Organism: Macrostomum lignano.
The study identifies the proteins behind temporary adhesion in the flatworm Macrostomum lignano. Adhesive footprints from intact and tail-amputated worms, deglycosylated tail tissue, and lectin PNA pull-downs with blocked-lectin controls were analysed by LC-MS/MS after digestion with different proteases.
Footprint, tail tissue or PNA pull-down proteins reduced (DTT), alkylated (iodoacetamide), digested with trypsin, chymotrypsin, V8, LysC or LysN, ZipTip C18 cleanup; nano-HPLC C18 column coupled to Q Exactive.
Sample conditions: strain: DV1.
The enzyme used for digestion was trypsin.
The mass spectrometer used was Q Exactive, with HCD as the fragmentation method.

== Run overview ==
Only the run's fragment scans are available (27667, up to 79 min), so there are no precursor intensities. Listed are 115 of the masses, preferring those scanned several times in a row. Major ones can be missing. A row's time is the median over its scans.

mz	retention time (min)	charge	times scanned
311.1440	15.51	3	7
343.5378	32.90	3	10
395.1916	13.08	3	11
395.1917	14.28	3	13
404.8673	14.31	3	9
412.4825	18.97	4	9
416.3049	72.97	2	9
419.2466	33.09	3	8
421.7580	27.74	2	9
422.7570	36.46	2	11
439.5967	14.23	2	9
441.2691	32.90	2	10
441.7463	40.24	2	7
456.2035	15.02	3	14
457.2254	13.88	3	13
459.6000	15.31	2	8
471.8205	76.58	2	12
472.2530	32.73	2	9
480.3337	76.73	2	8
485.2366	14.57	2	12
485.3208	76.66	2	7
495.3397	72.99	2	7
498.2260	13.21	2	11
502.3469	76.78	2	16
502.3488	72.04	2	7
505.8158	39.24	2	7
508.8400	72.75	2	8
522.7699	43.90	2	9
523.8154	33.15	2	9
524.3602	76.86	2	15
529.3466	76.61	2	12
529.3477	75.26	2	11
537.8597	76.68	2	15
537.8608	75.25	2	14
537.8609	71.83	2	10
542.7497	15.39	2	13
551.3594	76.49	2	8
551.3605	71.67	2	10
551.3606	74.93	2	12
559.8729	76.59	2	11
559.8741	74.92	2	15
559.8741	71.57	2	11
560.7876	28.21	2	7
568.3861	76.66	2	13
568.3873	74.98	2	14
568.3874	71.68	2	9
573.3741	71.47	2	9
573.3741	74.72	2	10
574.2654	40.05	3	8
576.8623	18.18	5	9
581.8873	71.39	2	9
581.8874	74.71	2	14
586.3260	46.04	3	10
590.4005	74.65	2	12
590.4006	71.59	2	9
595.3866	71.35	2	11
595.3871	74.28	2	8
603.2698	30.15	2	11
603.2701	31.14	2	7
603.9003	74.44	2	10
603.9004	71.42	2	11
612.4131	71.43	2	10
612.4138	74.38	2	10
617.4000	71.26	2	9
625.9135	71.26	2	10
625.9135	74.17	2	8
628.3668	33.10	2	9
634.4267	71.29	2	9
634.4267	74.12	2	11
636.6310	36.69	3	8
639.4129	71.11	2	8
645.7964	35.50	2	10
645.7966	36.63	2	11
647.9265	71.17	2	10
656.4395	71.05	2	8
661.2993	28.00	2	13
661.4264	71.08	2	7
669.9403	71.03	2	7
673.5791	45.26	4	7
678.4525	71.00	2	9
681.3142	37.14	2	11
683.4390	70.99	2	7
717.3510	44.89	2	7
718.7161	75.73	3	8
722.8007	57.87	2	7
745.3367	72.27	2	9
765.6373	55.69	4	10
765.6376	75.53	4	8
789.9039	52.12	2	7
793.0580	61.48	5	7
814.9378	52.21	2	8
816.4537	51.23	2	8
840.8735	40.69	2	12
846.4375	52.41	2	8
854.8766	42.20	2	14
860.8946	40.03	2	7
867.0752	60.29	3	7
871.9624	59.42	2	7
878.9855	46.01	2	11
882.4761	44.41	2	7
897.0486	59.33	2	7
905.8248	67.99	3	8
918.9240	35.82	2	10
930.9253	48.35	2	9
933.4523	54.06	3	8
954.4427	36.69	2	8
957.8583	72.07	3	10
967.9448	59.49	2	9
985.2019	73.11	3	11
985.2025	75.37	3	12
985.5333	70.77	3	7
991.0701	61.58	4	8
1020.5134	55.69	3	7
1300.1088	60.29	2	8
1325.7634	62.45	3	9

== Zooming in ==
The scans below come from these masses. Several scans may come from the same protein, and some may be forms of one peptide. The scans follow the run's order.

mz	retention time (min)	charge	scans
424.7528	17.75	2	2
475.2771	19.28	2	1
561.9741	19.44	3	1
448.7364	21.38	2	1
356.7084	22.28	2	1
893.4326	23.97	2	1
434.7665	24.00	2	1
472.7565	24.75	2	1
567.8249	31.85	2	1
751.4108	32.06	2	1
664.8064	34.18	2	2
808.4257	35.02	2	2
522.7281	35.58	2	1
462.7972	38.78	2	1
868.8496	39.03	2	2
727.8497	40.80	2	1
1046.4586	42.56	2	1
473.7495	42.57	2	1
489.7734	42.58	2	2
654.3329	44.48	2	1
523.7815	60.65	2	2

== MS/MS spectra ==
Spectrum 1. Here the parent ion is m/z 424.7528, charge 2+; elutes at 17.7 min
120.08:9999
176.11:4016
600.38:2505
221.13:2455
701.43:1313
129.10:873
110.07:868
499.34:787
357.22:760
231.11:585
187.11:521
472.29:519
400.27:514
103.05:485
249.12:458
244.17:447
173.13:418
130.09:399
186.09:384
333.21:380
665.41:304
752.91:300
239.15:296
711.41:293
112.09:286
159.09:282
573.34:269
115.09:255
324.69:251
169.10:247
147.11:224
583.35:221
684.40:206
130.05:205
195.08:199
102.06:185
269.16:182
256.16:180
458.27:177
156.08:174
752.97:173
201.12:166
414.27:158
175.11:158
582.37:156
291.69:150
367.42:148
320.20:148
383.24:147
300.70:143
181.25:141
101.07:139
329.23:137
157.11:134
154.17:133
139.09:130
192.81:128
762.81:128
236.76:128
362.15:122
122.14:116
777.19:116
Ion assignments:
mz,ion
112.09,imm R-NH3
120.08,imm F
129.10,y_1-H2O
130.09,y_1-NH3
147.11,y_1
173.13,TV-CO internal
201.12,TV internal
221.13,a_2
231.11,b_2-H2O
244.17,y_2
249.12,b_2
291.69,y_5-H2O^2
300.70,y_5^2
357.22,TVR internal
383.24,y_3-NH3
400.27,y_3
458.27,TTVR internal
499.34,y_4
582.37,y_5-H2O
583.35,y_5-NH3
600.38,y_5
684.40,y_6-NH3
701.43,y_6
Best candidate: FTTVRPK
Estimated confidence: 99%

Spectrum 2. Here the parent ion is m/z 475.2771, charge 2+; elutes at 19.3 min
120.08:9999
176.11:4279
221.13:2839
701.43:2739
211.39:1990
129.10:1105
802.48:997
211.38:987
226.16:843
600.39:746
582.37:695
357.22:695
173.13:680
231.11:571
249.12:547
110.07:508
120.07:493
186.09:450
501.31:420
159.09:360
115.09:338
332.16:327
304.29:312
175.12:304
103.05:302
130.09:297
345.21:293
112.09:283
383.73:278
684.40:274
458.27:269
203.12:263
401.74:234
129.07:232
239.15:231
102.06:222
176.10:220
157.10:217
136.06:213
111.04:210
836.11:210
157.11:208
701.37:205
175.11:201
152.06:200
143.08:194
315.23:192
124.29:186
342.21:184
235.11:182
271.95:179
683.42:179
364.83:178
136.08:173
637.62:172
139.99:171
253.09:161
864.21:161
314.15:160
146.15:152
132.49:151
Compared with scan 1, this peptide measures about 101.05 Da heavier. The peaks in common include that scan's b_2. Shifted by that mass: scan 1's y_2 to 345.21 (y_3 here), y_3 to 501.31 (y_4 here), y_4 to 600.39 (y_5 here), y_5 to 701.43 (y_6 here), y_6 to 802.48 (y_7 here).
Ion assignments:
mz,ion
102.06,y_1-H2O
112.09,imm R-NH3
120.07,y_1
120.08,imm F
221.13,a_2
226.16,PK internal
231.11,b_2-H2O
249.12,b_2
332.16,b_3-H2O
342.21,y_6-H2O^2
345.21,y_3
357.22,TVR internal
401.74,y_7^2
458.27,TTVR internal
501.31,y_4
582.37,y_5-H2O
600.39,y_5
683.42,y_6-H2O
684.40,y_6-NH3
701.43,y_6
802.48,y_7
Best candidate: FTTVRPKT
Estimated confidence: 99%

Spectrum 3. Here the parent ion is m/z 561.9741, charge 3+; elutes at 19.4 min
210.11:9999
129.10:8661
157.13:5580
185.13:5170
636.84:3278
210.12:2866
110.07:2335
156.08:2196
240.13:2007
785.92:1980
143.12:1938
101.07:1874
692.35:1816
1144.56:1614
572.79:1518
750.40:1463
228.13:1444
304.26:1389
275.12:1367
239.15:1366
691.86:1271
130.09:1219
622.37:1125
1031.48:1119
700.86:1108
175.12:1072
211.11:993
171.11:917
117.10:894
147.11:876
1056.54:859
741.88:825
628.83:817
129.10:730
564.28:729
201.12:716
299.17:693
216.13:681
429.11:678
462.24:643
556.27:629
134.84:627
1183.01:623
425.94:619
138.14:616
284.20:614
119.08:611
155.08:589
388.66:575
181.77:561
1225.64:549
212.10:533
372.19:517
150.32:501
Ion assignments:
mz,ion
101.07,imm Q
129.10,y_1-H2O
130.09,y_1-NH3
147.11,y_1
157.13,a_2
185.13,b_2
284.20,b_3
299.17,AVQ internal
372.19,y_3-NH3
564.28,y_9-NH3^2
572.79,y_9^2
636.84,y_10^2
691.86,y_11-H2O^2
692.35,y_11-NH3^2
700.86,y_11^2
741.88,y_12-NH3^2
750.40,y_12^2
785.92,y_13^2
1031.48,y_8
1144.56,y_9
Best candidate: IAVQKLENNRENQK
Estimated confidence: 95%

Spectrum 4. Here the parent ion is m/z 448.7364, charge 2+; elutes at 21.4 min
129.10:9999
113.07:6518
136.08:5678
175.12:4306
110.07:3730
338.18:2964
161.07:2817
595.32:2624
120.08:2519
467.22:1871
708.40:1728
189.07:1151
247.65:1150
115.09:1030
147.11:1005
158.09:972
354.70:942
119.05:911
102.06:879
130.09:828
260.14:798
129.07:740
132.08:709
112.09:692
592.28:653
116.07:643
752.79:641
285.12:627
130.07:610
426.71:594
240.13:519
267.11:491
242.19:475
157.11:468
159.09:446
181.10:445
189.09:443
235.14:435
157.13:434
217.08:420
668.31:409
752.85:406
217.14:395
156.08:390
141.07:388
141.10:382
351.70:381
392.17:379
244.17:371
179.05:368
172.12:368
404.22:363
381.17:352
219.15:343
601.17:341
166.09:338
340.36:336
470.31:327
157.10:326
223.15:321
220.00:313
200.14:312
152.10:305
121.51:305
Ion assignments:
mz,ion
102.06,imm E
112.09,imm R-NH3
136.08,imm Y
157.11,y_1-H2O
158.09,y_1-NH3
161.07,a_2
175.12,y_1
189.07,b_2
338.18,y_2
354.70,y_5^2
467.22,y_3
595.32,y_4
708.40,y_5
Best candidate: GMLKEYR
Estimated confidence: 80%
Other contenders: none of these (prob. 20%)

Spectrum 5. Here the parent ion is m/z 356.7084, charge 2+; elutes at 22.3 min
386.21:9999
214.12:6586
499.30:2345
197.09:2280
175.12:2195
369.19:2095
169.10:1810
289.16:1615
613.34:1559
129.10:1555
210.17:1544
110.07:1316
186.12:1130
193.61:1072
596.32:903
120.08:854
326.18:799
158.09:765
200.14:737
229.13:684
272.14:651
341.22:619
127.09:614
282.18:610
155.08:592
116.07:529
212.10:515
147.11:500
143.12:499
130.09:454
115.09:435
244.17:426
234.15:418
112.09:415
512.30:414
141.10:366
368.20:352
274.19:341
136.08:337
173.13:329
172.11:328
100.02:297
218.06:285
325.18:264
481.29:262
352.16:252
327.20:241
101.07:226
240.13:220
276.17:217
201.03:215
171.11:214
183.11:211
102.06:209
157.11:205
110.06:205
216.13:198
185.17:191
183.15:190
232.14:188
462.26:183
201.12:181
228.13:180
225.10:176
Ion assignments:
mz,ion
112.09,imm R-NH3
127.09,PG-CO internal
143.12,a_2
155.08,PG internal
157.11,y_1-H2O
158.09,y_1-NH3
171.11,b_2
175.12,y_1
193.61,y_4^2
200.14,a_3
212.10,PGG internal
228.13,b_3
232.14,y_2
272.14,y_3-NH3
289.16,y_3
327.20,b_4
368.20,y_4-H2O
369.19,y_4-NH3
386.21,y_4
596.32,y_7-NH3
613.34,y_7
Best candidate: VAGVPGGR
Estimated confidence: 95%

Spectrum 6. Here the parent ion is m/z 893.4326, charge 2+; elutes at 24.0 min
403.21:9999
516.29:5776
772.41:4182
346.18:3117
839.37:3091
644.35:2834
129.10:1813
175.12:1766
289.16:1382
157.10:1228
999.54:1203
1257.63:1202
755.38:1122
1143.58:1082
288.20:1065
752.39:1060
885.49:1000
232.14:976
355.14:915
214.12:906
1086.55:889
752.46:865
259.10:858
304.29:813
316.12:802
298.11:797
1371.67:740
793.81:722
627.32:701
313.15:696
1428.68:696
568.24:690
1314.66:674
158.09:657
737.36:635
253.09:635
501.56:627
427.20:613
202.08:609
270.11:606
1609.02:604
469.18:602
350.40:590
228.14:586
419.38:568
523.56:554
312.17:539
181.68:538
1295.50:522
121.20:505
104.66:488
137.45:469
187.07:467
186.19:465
Ion assignments:
mz,ion
129.10,a_2
157.10,b_2
158.09,y_1-NH3
175.12,y_1
202.08,SN internal
214.12,b_3
228.14,NI internal
232.14,y_2
259.10,GSN internal
289.16,y_3
316.12,GGSN internal
346.18,y_4
403.21,y_5
516.29,y_6
568.24,b_9-H2O
627.32,y_7-NH3
644.35,y_7
755.38,y_8-NH3
772.41,y_8
885.49,y_9
999.54,y_10
1086.55,y_11
1143.58,y_12
1257.63,y_14
1314.66,y_15
1371.67,y_16
1428.68,y_17
Best candidate: VGGSGGGGGGGSNIQQLGGGGR
Estimated confidence: 99%

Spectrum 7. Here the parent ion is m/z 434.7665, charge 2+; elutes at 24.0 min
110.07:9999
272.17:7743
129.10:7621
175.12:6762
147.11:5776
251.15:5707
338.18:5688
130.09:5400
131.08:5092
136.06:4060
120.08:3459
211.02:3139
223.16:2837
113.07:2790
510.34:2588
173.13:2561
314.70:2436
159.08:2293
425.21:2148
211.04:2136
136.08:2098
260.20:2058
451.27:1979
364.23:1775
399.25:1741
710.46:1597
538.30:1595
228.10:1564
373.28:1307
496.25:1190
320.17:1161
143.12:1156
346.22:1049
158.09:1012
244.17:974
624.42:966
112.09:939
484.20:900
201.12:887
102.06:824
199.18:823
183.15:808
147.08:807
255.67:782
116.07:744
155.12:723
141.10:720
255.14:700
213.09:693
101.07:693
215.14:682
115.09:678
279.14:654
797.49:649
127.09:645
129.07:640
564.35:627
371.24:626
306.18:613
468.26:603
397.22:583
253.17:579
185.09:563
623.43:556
Ion assignments:
mz,ion
110.07,imm H
129.10,y_1-H2O
130.09,y_1-NH3
131.08,a_2
147.11,y_1
159.08,b_2
228.10,b_3-H2O
255.67,y_4^2
260.20,y_2
320.17,SIH-H2O internal
338.18,SIH internal
364.23,IHI internal
373.28,y_3
399.25,y_7^2
425.21,SSIH internal
451.27,SIHI internal
468.26,a_5
496.25,b_5
510.34,y_4
623.43,y_5
710.46,y_6
797.49,y_7
Best candidate: ASSIHILK
Estimated confidence: 99%

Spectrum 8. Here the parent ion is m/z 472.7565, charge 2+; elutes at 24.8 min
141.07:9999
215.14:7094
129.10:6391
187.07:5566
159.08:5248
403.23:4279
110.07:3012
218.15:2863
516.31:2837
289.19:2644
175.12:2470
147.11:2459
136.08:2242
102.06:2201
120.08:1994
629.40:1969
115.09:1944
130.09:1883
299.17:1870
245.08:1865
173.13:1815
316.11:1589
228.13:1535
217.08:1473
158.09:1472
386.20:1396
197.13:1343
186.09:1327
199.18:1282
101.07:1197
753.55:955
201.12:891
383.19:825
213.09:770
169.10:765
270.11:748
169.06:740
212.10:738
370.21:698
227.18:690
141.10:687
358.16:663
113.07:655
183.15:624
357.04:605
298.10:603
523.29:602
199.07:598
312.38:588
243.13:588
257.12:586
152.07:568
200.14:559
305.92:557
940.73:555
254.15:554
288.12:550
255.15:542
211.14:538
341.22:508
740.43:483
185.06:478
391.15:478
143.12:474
Ion assignments: none
Best candidate: no confident match

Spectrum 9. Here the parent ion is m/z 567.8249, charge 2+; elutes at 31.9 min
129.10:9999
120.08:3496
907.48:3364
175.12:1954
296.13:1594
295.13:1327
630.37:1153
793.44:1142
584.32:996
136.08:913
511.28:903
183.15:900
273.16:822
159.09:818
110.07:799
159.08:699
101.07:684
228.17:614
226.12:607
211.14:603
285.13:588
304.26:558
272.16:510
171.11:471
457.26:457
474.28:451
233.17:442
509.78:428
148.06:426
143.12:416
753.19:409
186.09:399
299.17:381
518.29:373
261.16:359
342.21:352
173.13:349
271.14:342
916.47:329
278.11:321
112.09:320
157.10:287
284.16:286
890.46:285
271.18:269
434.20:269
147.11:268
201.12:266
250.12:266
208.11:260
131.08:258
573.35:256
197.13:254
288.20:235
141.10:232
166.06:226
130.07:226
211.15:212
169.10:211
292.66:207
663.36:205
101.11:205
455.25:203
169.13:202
Ion assignments:
mz,ion
101.11,imm K
112.09,imm R-NH3
136.08,imm Y
159.09,imm W
175.12,y_1
211.14,b_2-NH3
228.17,b_2
271.18,y_2-NH3
288.20,y_2
342.21,b_3
434.20,NYGV internal
457.26,y_3-NH3
474.28,y_3
509.78,y_8-NH3^2
518.29,y_8^2
573.35,y_4
630.37,y_5
793.44,y_6
890.46,y_7-NH3
907.48,y_7
Best candidate: VKNYGVWLR
Estimated confidence: 99%

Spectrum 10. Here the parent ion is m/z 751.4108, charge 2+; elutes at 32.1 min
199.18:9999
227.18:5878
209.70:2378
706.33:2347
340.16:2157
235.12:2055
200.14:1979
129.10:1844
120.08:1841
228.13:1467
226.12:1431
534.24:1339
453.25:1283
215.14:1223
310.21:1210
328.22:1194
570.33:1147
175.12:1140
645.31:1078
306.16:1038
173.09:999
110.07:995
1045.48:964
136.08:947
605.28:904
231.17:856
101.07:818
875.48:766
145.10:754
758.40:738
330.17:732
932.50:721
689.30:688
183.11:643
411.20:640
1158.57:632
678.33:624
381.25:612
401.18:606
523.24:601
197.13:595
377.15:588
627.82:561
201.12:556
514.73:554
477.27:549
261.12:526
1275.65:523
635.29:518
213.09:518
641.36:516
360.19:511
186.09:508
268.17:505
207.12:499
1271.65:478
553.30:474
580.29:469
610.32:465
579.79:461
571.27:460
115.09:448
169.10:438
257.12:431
Ion assignments:
mz,ion
101.07,imm Q
110.07,imm H
199.18,a_2
227.18,b_2
231.17,y_2
306.16,PHA internal
310.21,b_3-H2O
328.22,b_3
340.16,PQN internal
381.25,b_4-H2O
401.18,TANN internal
411.20,APQN internal
453.25,PQNI internal
553.30,y_5-NH3
570.33,y_5
610.32,b_6-NH3
627.82,b_12-NH3^2
641.36,y_6
645.31,PHAPQN internal
875.48,y_8
932.50,b_9
1271.65,b_12
1275.65,y_12
Best candidate: ILTANNPHAPQNIV
Estimated confidence: 85%
Other contenders: none of these (prob. 15%)

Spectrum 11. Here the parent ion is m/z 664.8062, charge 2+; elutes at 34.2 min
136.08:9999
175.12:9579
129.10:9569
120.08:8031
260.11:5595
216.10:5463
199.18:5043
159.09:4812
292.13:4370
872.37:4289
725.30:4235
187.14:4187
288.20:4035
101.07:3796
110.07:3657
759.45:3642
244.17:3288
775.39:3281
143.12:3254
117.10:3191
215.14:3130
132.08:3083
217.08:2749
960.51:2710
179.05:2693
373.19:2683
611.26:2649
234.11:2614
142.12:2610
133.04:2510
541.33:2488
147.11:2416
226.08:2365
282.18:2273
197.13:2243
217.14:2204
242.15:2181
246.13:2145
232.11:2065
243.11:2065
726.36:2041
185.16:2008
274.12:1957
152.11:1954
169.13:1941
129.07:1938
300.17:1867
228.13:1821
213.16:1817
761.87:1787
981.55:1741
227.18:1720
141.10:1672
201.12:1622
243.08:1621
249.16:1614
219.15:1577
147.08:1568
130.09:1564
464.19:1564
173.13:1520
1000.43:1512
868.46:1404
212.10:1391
Ion assignments:
mz,ion
101.07,imm Q
120.08,imm F
133.04,imm C(cam)
175.12,y_1
187.14,a_2
197.13,b_2-H2O
215.14,b_2
464.19,y_3
611.26,y_4
725.30,y_5
872.37,y_6
1000.43,y_7
Best candidate: LTNQFNFC[+57.0215]ER
Estimated confidence: 99%

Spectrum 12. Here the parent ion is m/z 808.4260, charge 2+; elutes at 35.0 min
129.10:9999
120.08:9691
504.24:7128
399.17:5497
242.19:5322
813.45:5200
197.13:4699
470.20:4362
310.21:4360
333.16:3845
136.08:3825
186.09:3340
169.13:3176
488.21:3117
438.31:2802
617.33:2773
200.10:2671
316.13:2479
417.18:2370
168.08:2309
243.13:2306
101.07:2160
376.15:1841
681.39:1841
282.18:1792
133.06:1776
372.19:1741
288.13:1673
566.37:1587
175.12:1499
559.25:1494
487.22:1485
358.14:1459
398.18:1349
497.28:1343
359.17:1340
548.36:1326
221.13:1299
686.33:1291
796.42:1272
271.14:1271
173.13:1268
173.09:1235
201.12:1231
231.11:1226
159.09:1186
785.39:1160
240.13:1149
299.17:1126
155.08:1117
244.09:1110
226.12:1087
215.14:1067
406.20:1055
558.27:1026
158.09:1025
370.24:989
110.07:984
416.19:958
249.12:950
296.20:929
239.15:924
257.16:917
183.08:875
Ion assignments:
mz,ion
101.07,a_1
120.08,imm F
133.06,y_1
155.08,TA-H2O internal
158.09,a_2
168.08,b_2-H2O
169.13,VP-CO internal
173.09,TA internal
186.09,b_2
197.13,VP internal
200.10,AQ internal
221.13,FT-CO internal
231.11,FT-H2O internal
242.19,IK internal
244.09,QD internal
249.12,FT internal
257.16,KQ internal
271.14,AAQ internal
296.20,VPV internal
299.17,AQV internal
310.21,PVI internal
316.13,b_3-NH3
333.16,b_3
358.14,y_3-H2O
370.24,IKQ internal
372.19,KQD internal
376.15,y_3
416.19,b_4-H2O
417.18,b_4-NH3
438.31,PVIK internal
487.22,y_4-NH3
488.21,b_5-NH3
504.24,y_4
558.27,b_6-H2O
559.25,b_6-NH3
566.37,PVIKQ internal
617.33,y_5
681.39,PVIKQD internal
686.33,b_7-H2O
785.39,b_8-H2O
796.42,y_7-NH3
813.45,y_7
Best candidate: QGFTAAQVPVIKQDN
Estimated confidence: 99%

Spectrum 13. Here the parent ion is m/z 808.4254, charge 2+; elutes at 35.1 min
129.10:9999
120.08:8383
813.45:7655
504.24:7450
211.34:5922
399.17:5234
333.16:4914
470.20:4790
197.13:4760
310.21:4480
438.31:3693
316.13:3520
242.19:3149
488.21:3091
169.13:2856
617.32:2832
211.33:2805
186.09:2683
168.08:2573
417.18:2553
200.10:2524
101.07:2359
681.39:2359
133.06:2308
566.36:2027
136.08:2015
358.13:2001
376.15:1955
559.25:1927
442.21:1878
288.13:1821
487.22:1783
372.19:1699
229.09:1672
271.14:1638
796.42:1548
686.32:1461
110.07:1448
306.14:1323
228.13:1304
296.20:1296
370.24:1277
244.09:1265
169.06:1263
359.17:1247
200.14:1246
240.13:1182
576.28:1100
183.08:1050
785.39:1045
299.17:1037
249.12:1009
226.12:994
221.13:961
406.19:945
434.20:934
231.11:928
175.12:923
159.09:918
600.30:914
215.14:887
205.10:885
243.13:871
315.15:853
Same precursor as scan 12 and at about the same time. The peaks in common include scan 12's b_2, b_3, y_1, y_3, y_4, y_5 and y_7.
Ion assignments:
mz,ion
101.07,a_1
120.08,imm F
133.06,y_1
168.08,b_2-H2O
169.06,b_2-NH3
169.13,VP-CO internal
186.09,b_2
197.13,VP internal
200.10,AQ internal
200.14,QV-CO internal
205.10,GF internal
221.13,FT-CO internal
228.13,QV internal
231.11,FT-H2O internal
242.19,IK internal
244.09,QD internal
249.12,FT internal
271.14,AAQ internal
288.13,GFT-H2O internal
296.20,VPV internal
299.17,AQV internal
306.14,GFT internal
310.21,PVI internal
315.15,b_3-H2O
316.13,b_3-NH3
333.16,b_3
358.13,y_3-H2O
370.24,IKQ internal
372.19,KQD internal
376.15,y_3
417.18,b_4-NH3
434.20,b_4
438.31,PVIK internal
487.22,y_4-NH3
488.21,b_5-NH3
504.24,y_4
559.25,b_6-NH3
566.36,PVIKQ internal
576.28,b_6
600.30,y_5-NH3
617.32,y_5
681.39,PVIKQD internal
686.32,b_7-H2O
785.39,b_8-H2O
796.42,y_7-NH3
813.45,y_7
Best candidate: QGFTAAQVPVIKQDN
Estimated confidence: 99%

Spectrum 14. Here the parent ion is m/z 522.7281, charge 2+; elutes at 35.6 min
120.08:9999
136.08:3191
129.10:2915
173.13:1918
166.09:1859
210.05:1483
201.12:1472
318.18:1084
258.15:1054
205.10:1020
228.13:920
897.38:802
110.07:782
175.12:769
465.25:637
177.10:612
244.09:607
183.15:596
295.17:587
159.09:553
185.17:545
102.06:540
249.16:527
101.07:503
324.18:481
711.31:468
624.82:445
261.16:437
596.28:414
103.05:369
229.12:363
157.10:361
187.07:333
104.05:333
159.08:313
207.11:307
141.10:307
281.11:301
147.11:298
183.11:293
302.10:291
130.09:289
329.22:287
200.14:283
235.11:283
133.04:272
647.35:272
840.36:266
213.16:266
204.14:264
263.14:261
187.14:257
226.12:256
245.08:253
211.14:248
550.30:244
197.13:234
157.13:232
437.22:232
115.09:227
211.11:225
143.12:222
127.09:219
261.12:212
Ion assignments:
mz,ion
102.06,imm E
104.05,imm M
120.08,imm F
129.10,y_1-H2O
130.09,y_1-NH3
147.11,y_1
177.10,a_2
204.14,y_2
205.10,b_2
261.16,y_3
302.10,GED internal
318.18,y_4
465.25,y_5
596.28,y_6
711.31,y_7
840.36,y_8
897.38,y_9
Best candidate: FGEDMFGGGK
Estimated confidence: 99%

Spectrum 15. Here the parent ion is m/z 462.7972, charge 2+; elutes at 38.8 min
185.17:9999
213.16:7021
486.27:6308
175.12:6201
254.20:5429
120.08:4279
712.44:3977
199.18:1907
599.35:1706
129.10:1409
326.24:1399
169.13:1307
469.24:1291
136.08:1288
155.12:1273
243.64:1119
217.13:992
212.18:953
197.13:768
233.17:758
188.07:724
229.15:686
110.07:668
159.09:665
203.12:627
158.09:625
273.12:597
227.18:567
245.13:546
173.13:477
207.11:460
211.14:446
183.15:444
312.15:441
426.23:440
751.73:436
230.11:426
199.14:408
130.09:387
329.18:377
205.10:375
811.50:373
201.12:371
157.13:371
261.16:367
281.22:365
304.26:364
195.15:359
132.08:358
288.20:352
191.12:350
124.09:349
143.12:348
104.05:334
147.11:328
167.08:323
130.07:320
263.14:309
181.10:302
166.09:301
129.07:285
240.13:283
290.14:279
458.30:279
Ion assignments:
mz,ion
158.09,y_1-NH3
169.13,PV-CO internal
175.12,y_1
183.15,IP-CO internal
185.17,a_2
195.15,b_2-H2O
197.13,PV internal
199.18,LI-CO internal
211.14,IP internal
213.16,b_2
227.18,LI internal
243.64,y_4^2
273.12,y_2-NH3
290.14,y_2
312.15,PVD internal
326.24,b_3
469.24,y_4-NH3
486.27,y_4
599.35,y_5
712.44,y_6
811.50,y_7
Best candidate: LVLIPVDR
Estimated confidence: 99%

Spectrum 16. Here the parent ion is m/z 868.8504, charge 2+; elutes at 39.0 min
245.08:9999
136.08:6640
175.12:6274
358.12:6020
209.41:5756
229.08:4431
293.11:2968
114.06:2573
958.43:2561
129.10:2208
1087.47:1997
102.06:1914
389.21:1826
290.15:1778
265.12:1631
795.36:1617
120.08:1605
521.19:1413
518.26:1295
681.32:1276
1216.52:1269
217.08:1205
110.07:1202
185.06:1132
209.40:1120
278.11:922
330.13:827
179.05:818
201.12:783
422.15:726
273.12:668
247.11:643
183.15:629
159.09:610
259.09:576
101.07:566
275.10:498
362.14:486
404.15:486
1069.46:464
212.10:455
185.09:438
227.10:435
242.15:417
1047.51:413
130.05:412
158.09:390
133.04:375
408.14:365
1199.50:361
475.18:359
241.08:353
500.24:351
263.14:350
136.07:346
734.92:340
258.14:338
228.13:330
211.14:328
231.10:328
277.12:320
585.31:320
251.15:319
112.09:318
Ion assignments:
mz,ion
102.06,imm E
112.09,imm R-NH3
114.06,b_1
136.08,imm Y
158.09,y_1-NH3
175.12,y_1
217.08,DE-CO internal
229.08,b_2
231.10,EE-CO internal
241.08,EE-H2O internal
245.08,DE internal
259.09,EE internal
265.12,EY-CO internal
273.12,y_2-NH3
275.10,EY-H2O internal
278.11,YN internal
290.15,y_2
293.11,EY internal
330.13,a_3
358.12,b_3
389.21,y_3
404.15,EYE-H2O internal
408.14,DEY internal
422.15,EYE internal
500.24,y_4-H2O
518.26,y_4
521.19,b_4
681.32,y_5
795.36,y_6
958.43,y_7
1069.46,y_8-H2O
1087.47,y_8
1216.52,y_9
Best candidate: [+42.0106]-ADEYEEYNYEVDR
Estimated confidence: 99%

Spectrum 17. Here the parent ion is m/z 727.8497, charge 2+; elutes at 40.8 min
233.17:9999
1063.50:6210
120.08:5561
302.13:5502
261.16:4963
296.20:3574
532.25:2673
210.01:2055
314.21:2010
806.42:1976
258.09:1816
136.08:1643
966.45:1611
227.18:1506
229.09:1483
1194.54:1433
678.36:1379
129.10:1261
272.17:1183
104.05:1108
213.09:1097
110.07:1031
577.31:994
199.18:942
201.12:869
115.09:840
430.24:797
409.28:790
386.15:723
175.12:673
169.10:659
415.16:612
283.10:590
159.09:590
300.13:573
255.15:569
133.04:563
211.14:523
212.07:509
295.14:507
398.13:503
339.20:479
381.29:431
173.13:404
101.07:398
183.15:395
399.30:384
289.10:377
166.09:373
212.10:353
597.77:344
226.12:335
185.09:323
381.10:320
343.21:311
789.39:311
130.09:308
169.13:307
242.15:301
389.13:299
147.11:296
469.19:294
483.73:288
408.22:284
Ion assignments:
mz,ion
101.07,imm Q
104.05,imm M
120.08,imm F
133.04,imm C(cam)
169.10,AP internal
175.12,y_1
233.17,a_2
255.15,y_2-NH3
258.09,PC[+57.0215] internal
261.16,b_2
272.17,y_2
289.10,C[+57.0215]Q internal
343.21,y_3
386.15,PC[+57.0215]Q internal
389.13,MPC[+57.0215] internal
430.24,y_4
483.73,y_8^2
532.25,y_9^2
577.31,y_5
597.77,y_10^2
678.36,y_6
789.39,y_7-NH3
806.42,y_7
966.45,y_8
1063.50,y_9
1194.54,y_10
Best candidate: FIMPC[+57.0215]QTFSAPR
Estimated confidence: 99%

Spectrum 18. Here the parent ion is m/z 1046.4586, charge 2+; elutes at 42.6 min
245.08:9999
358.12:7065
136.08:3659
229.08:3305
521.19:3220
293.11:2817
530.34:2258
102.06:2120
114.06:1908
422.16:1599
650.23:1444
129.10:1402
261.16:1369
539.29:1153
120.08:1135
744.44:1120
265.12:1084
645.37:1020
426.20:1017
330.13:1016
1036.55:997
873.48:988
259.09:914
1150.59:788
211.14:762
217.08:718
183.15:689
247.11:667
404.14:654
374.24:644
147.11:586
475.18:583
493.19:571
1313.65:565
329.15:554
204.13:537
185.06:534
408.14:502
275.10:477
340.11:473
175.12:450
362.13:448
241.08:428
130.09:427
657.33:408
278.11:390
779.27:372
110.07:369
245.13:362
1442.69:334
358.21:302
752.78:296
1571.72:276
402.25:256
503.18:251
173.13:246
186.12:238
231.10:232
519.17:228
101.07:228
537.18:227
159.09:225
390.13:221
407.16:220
Compared with scan 16, this peptide measures about 355.22 Da heavier. Shared peaks include that scan's b_1, b_2, b_3 and b_4. Moved by the same mass: scan 16's y_1 to 530.34 (y_5 here), y_2 to 645.37 (y_6 here), y_3 to 744.44 (y_7 here), y_4 to 873.48 (y_8 here), y_5 to 1036.55 (y_9 here).
Ion assignments:
mz,ion
102.06,imm E
114.06,b_1
129.10,y_1-H2O
130.09,y_1-NH3
136.08,imm Y
147.11,y_1
186.12,y_2-H2O
204.13,y_2
217.08,DE-CO internal
229.08,b_2
231.10,EE-CO internal
241.08,EE-H2O internal
245.08,DE internal
259.09,EE internal
261.16,y_3
265.12,EY-CO internal
275.10,EY-H2O internal
278.11,YN internal
293.11,EY internal
330.13,a_3
340.11,b_3-H2O
358.12,b_3
374.24,y_4
390.13,DEY-H2O internal
404.14,EYE-H2O internal
407.16,EYN internal
408.14,DEY internal
422.16,EYE internal
493.19,a_4
503.18,b_4-H2O
521.19,b_4
530.34,y_5
537.18,DEYE internal
645.37,y_6
650.23,b_5
657.33,y_11^2
744.44,y_7
779.27,b_6
873.48,y_8
1036.55,y_9
1150.59,y_10
1313.65,y_11
1442.69,y_12
1571.72,y_13
Best candidate: [+42.0106]-ADEYEEYNYEVDRLGGK
Estimated confidence: 99%

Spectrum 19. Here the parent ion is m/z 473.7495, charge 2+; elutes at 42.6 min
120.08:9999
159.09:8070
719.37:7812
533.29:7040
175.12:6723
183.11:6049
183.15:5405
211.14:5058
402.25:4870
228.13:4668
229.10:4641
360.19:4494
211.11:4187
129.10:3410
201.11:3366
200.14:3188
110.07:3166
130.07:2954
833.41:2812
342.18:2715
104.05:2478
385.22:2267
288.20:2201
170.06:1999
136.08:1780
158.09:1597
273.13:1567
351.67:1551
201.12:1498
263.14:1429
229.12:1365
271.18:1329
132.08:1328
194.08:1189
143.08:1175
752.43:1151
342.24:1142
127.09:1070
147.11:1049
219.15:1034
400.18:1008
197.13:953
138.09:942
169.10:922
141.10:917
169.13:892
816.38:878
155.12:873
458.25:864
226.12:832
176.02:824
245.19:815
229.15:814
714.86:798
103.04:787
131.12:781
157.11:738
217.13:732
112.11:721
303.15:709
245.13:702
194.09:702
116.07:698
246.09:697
Ion assignments:
mz,ion
104.05,imm M
157.11,y_1-H2O
158.09,y_1-NH3
159.09,imm W
175.12,y_1
200.14,a_2
211.11,b_2-NH3
228.13,b_2
246.09,MN internal
271.18,y_2-NH3
288.20,y_2
351.67,y_5-NH3^2
385.22,y_3-NH3
402.25,y_3
533.29,y_4
719.37,y_5
816.38,y_6-NH3
833.41,y_6
Best candidate: LNWMNLR
Estimated confidence: 98%

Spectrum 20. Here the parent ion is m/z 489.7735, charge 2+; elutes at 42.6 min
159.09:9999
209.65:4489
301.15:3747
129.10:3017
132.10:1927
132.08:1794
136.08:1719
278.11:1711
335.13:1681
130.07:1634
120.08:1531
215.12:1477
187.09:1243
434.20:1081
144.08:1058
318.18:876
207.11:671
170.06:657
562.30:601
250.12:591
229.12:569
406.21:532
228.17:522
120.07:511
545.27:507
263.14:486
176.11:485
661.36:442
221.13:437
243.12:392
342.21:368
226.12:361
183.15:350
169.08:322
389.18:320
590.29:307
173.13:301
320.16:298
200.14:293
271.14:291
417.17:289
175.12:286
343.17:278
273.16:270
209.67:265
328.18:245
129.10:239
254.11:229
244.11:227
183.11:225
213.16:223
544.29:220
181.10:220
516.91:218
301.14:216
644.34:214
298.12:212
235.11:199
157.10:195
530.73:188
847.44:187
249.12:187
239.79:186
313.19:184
Against scan 9, this peptide measures about 156.10 Da lighter. Shared peaks include scan 9's b_2 and b_3. Shifted by that mass: that scan's y_2 to 132.10 (y_1 here), y_3 to 318.18 (y_2 here).
Ion assignments:
mz,ion
132.10,y_1
136.08,imm Y
159.09,imm W
228.17,b_2
318.18,y_2
320.16,YGV internal
335.13,NYG internal
342.21,b_3
343.17,GVW internal
406.21,KNY internal
434.20,NYGV internal
544.29,b_5-H2O
545.27,b_5-NH3
562.30,b_5
644.34,b_6-NH3
661.36,b_6
847.44,b_7
Best candidate: VKNYGVWL
Estimated confidence: 65%
Other contenders: none of these (prob. 35%)

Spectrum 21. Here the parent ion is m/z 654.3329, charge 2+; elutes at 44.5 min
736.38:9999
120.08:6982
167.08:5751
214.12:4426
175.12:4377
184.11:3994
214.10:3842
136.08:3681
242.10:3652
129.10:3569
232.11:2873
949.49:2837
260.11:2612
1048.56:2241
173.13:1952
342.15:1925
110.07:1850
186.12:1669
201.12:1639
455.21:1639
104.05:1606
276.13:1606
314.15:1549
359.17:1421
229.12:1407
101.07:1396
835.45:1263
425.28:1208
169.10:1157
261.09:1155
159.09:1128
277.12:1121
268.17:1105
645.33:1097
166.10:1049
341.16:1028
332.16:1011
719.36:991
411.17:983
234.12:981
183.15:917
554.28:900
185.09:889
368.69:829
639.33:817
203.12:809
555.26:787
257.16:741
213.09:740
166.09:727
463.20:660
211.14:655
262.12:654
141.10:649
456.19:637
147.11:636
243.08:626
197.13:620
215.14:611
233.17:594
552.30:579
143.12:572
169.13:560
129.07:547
Ion assignments:
mz,ion
101.07,a_1
104.05,imm M
120.08,imm F
167.08,PS-H2O internal
169.13,VP-CO internal
175.12,y_1
185.09,PS internal
186.12,VN-CO internal
197.13,VP internal
214.12,VN internal
232.11,a_2
242.10,b_2-H2O
243.08,b_2-NH3
257.16,y_2-NH3
260.11,b_2
314.15,PSF-H2O internal
332.16,PSF internal
341.16,b_3-H2O
342.15,b_3-NH3
359.17,b_3
368.69,y_6^2
455.21,b_4-H2O
456.19,b_4-NH3
463.20,PSFM internal
552.30,y_4
554.28,b_5-H2O
555.26,b_5-NH3
639.33,y_5
645.33,prec-H2O^2
719.36,y_6-NH3
736.38,y_6
835.45,y_7
949.49,y_8
1048.56,y_9
Best candidate: QMVNVPSFMVR
Estimated confidence: 99%

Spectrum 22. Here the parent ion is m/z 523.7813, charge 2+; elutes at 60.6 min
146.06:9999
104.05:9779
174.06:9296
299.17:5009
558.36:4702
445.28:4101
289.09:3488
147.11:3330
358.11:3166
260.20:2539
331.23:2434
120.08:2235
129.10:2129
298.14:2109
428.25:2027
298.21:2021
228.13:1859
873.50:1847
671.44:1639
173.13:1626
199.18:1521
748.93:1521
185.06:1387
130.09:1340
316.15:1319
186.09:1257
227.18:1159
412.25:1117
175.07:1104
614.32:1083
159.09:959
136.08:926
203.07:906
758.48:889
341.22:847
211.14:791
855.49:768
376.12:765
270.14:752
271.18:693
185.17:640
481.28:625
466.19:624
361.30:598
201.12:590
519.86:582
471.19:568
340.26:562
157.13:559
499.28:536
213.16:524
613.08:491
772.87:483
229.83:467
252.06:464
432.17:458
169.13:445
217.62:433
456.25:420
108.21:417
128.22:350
Ion assignments:
mz,ion
104.05,imm M
129.10,y_1-H2O
130.09,y_1-NH3
146.06,a_1
147.11,y_1
173.13,SL-CO internal
174.06,b_1
175.07,DS-CO internal
185.06,DS-H2O internal
186.09,NA internal
199.18,LI-CO internal
201.12,SL internal
203.07,DS internal
227.18,LI internal
228.13,IN internal
260.20,y_2
289.09,b_2
298.14,DSL-H2O internal
299.17,INA internal
316.15,DSL internal
331.23,y_3
341.22,LIN internal
358.11,b_3-H2O
376.12,b_3
412.25,LINA internal
428.25,y_4-NH3
445.28,y_4
471.19,b_4-H2O
558.36,y_5
671.44,y_6
758.48,y_7
855.49,y_8-H2O
873.50,y_8
Best candidate: [+42.0106]-MDSLINALK
Estimated confidence: 99%

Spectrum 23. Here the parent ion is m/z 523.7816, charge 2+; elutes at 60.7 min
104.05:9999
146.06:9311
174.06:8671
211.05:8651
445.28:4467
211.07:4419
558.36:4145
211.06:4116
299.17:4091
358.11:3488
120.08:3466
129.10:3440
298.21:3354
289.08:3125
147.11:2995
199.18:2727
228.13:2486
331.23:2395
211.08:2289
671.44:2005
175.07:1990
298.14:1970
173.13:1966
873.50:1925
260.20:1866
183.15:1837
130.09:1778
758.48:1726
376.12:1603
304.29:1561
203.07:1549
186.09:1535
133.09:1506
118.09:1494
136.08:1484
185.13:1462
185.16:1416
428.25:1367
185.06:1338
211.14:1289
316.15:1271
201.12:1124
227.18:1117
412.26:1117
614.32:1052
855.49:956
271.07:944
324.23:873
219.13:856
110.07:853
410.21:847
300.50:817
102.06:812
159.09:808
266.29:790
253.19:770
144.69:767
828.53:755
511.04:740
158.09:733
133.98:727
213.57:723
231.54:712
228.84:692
The same precursor as scan 22 and at about the same time. Recurring here: that scan's y_1, y_2, y_3, y_4, y_5, y_6, y_7 and y_8.
Ion assignments:
mz,ion
104.05,imm M
129.10,y_1-H2O
130.09,y_1-NH3
146.06,a_1
147.11,y_1
158.09,NA-CO internal
173.13,SL-CO internal
174.06,b_1
175.07,DS-CO internal
185.06,DS-H2O internal
185.13,AL internal
186.09,NA internal
199.18,LI-CO internal
201.12,SL internal
203.07,DS internal
227.18,LI internal
228.13,IN internal
260.20,y_2
271.07,b_2-H2O
289.08,b_2
298.14,DSL-H2O internal
299.17,INA internal
316.15,DSL internal
331.23,y_3
358.11,b_3-H2O
376.12,b_3
412.26,LINA internal
428.25,y_4-NH3
445.28,y_4
558.36,y_5
671.44,y_6
758.48,y_7
855.49,y_8-H2O
873.50,y_8
Best candidate: [+42.0106]-MDSLINALK
Estimated confidence: 99%

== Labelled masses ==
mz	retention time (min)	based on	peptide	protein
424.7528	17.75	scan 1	FTTVRPK	Large ribosomal subunit protein eL20 (A0A267G200)
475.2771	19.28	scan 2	FTTVRPKT	Large ribosomal subunit protein eL20 (A0A267G200)
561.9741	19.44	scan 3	IAVQKLENNRENQK	Uncharacterized protein (A0A267GX35)
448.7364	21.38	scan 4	GMLKEYR (uncertain)	a variant or close relative of Large ribosomal subunit protein eL20 (A0A267G200), if the peptide is right
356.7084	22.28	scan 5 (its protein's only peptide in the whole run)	VAGVPGGR	Ig-like domain-containing protein (A0A1I8F7D5) (rests on one peptide)
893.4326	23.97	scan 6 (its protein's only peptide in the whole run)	VGGSGGGGGGGSNIQQLGGGGR	RanBP2-type domain-containing protein (A0A267GPQ3) (rests on one peptide)
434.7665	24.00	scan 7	ASSIHILK	Large ribosomal subunit protein eL20 (A0A267G200)
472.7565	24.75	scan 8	unassigned	-
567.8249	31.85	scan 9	VKNYGVWLR	Large ribosomal subunit protein eL20 (A0A267G200)
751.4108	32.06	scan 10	ILTANNPHAPQNIV	Uncharacterized protein (A0A267EGK1)
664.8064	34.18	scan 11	LTNQFNFC[+57.0215]ER	Uncharacterized protein (A0A267EGK1)
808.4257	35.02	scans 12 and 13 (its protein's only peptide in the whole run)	QGFTAAQVPVIKQDN	26S proteasome complex subunit SEM1 (A0A267FSE5) (rests on one peptide)
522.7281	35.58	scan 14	FGEDMFGGGK	Uncharacterized protein (A0A267EGK1)
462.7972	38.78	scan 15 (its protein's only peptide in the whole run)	LVLIPVDR	UspA domain-containing protein (A0A267FKB6) (rests on one peptide)
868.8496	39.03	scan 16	[+42.0106]-ADEYEEYNYEVDR	Uncharacterized protein (A0A267GX35)
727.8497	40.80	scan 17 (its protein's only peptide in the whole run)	FIMPC[+57.0215]QTFSAPR	Neuroglian (A0A267ESH5) (rests on one peptide)
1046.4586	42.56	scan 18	[+42.0106]-ADEYEEYNYEVDRLGGK	Uncharacterized protein (A0A267GX35)
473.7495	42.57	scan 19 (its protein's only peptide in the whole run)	LNWMNLR	Delta-like protein (A0A1I8HDW2) (rests on one peptide)
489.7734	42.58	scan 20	VKNYGVWL (uncertain)	Large ribosomal subunit protein eL20 (A0A267G200), if the peptide is right
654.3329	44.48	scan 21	QMVNVPSFMVR	Small ribosomal subunit protein uS4 (A0A1I8HPE0)
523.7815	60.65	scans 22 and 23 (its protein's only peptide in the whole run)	[+42.0106]-MDSLINALK	Signal peptidase complex subunit 1 (A0A267GFV3) (rests on one peptide)

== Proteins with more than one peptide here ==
- Scans 1, 2, 7 and 9: 4 peptides of Large ribosomal subunit protein eL20 (BOX15_Mlig014446g1, A0A267G200). These scans cover residues 104-112, 150-157 and 196-203 of its 205 residues. Scans 4 and 20 may belong here too.
- Scans 3, 16 and 18: 3 peptides of Uncharacterized protein (BOX15_Mlig000833g2, A0A267GX35). These scans cover residues 2-18 and 43-56 of its 93 residues.
- Scans 10, 11 and 14: 3 peptides of Uncharacterized protein (BOX15_Mlig007387g1, A0A267EGK1). These scans cover residues 38-47, 69-82 and 165-174 of its 669 residues.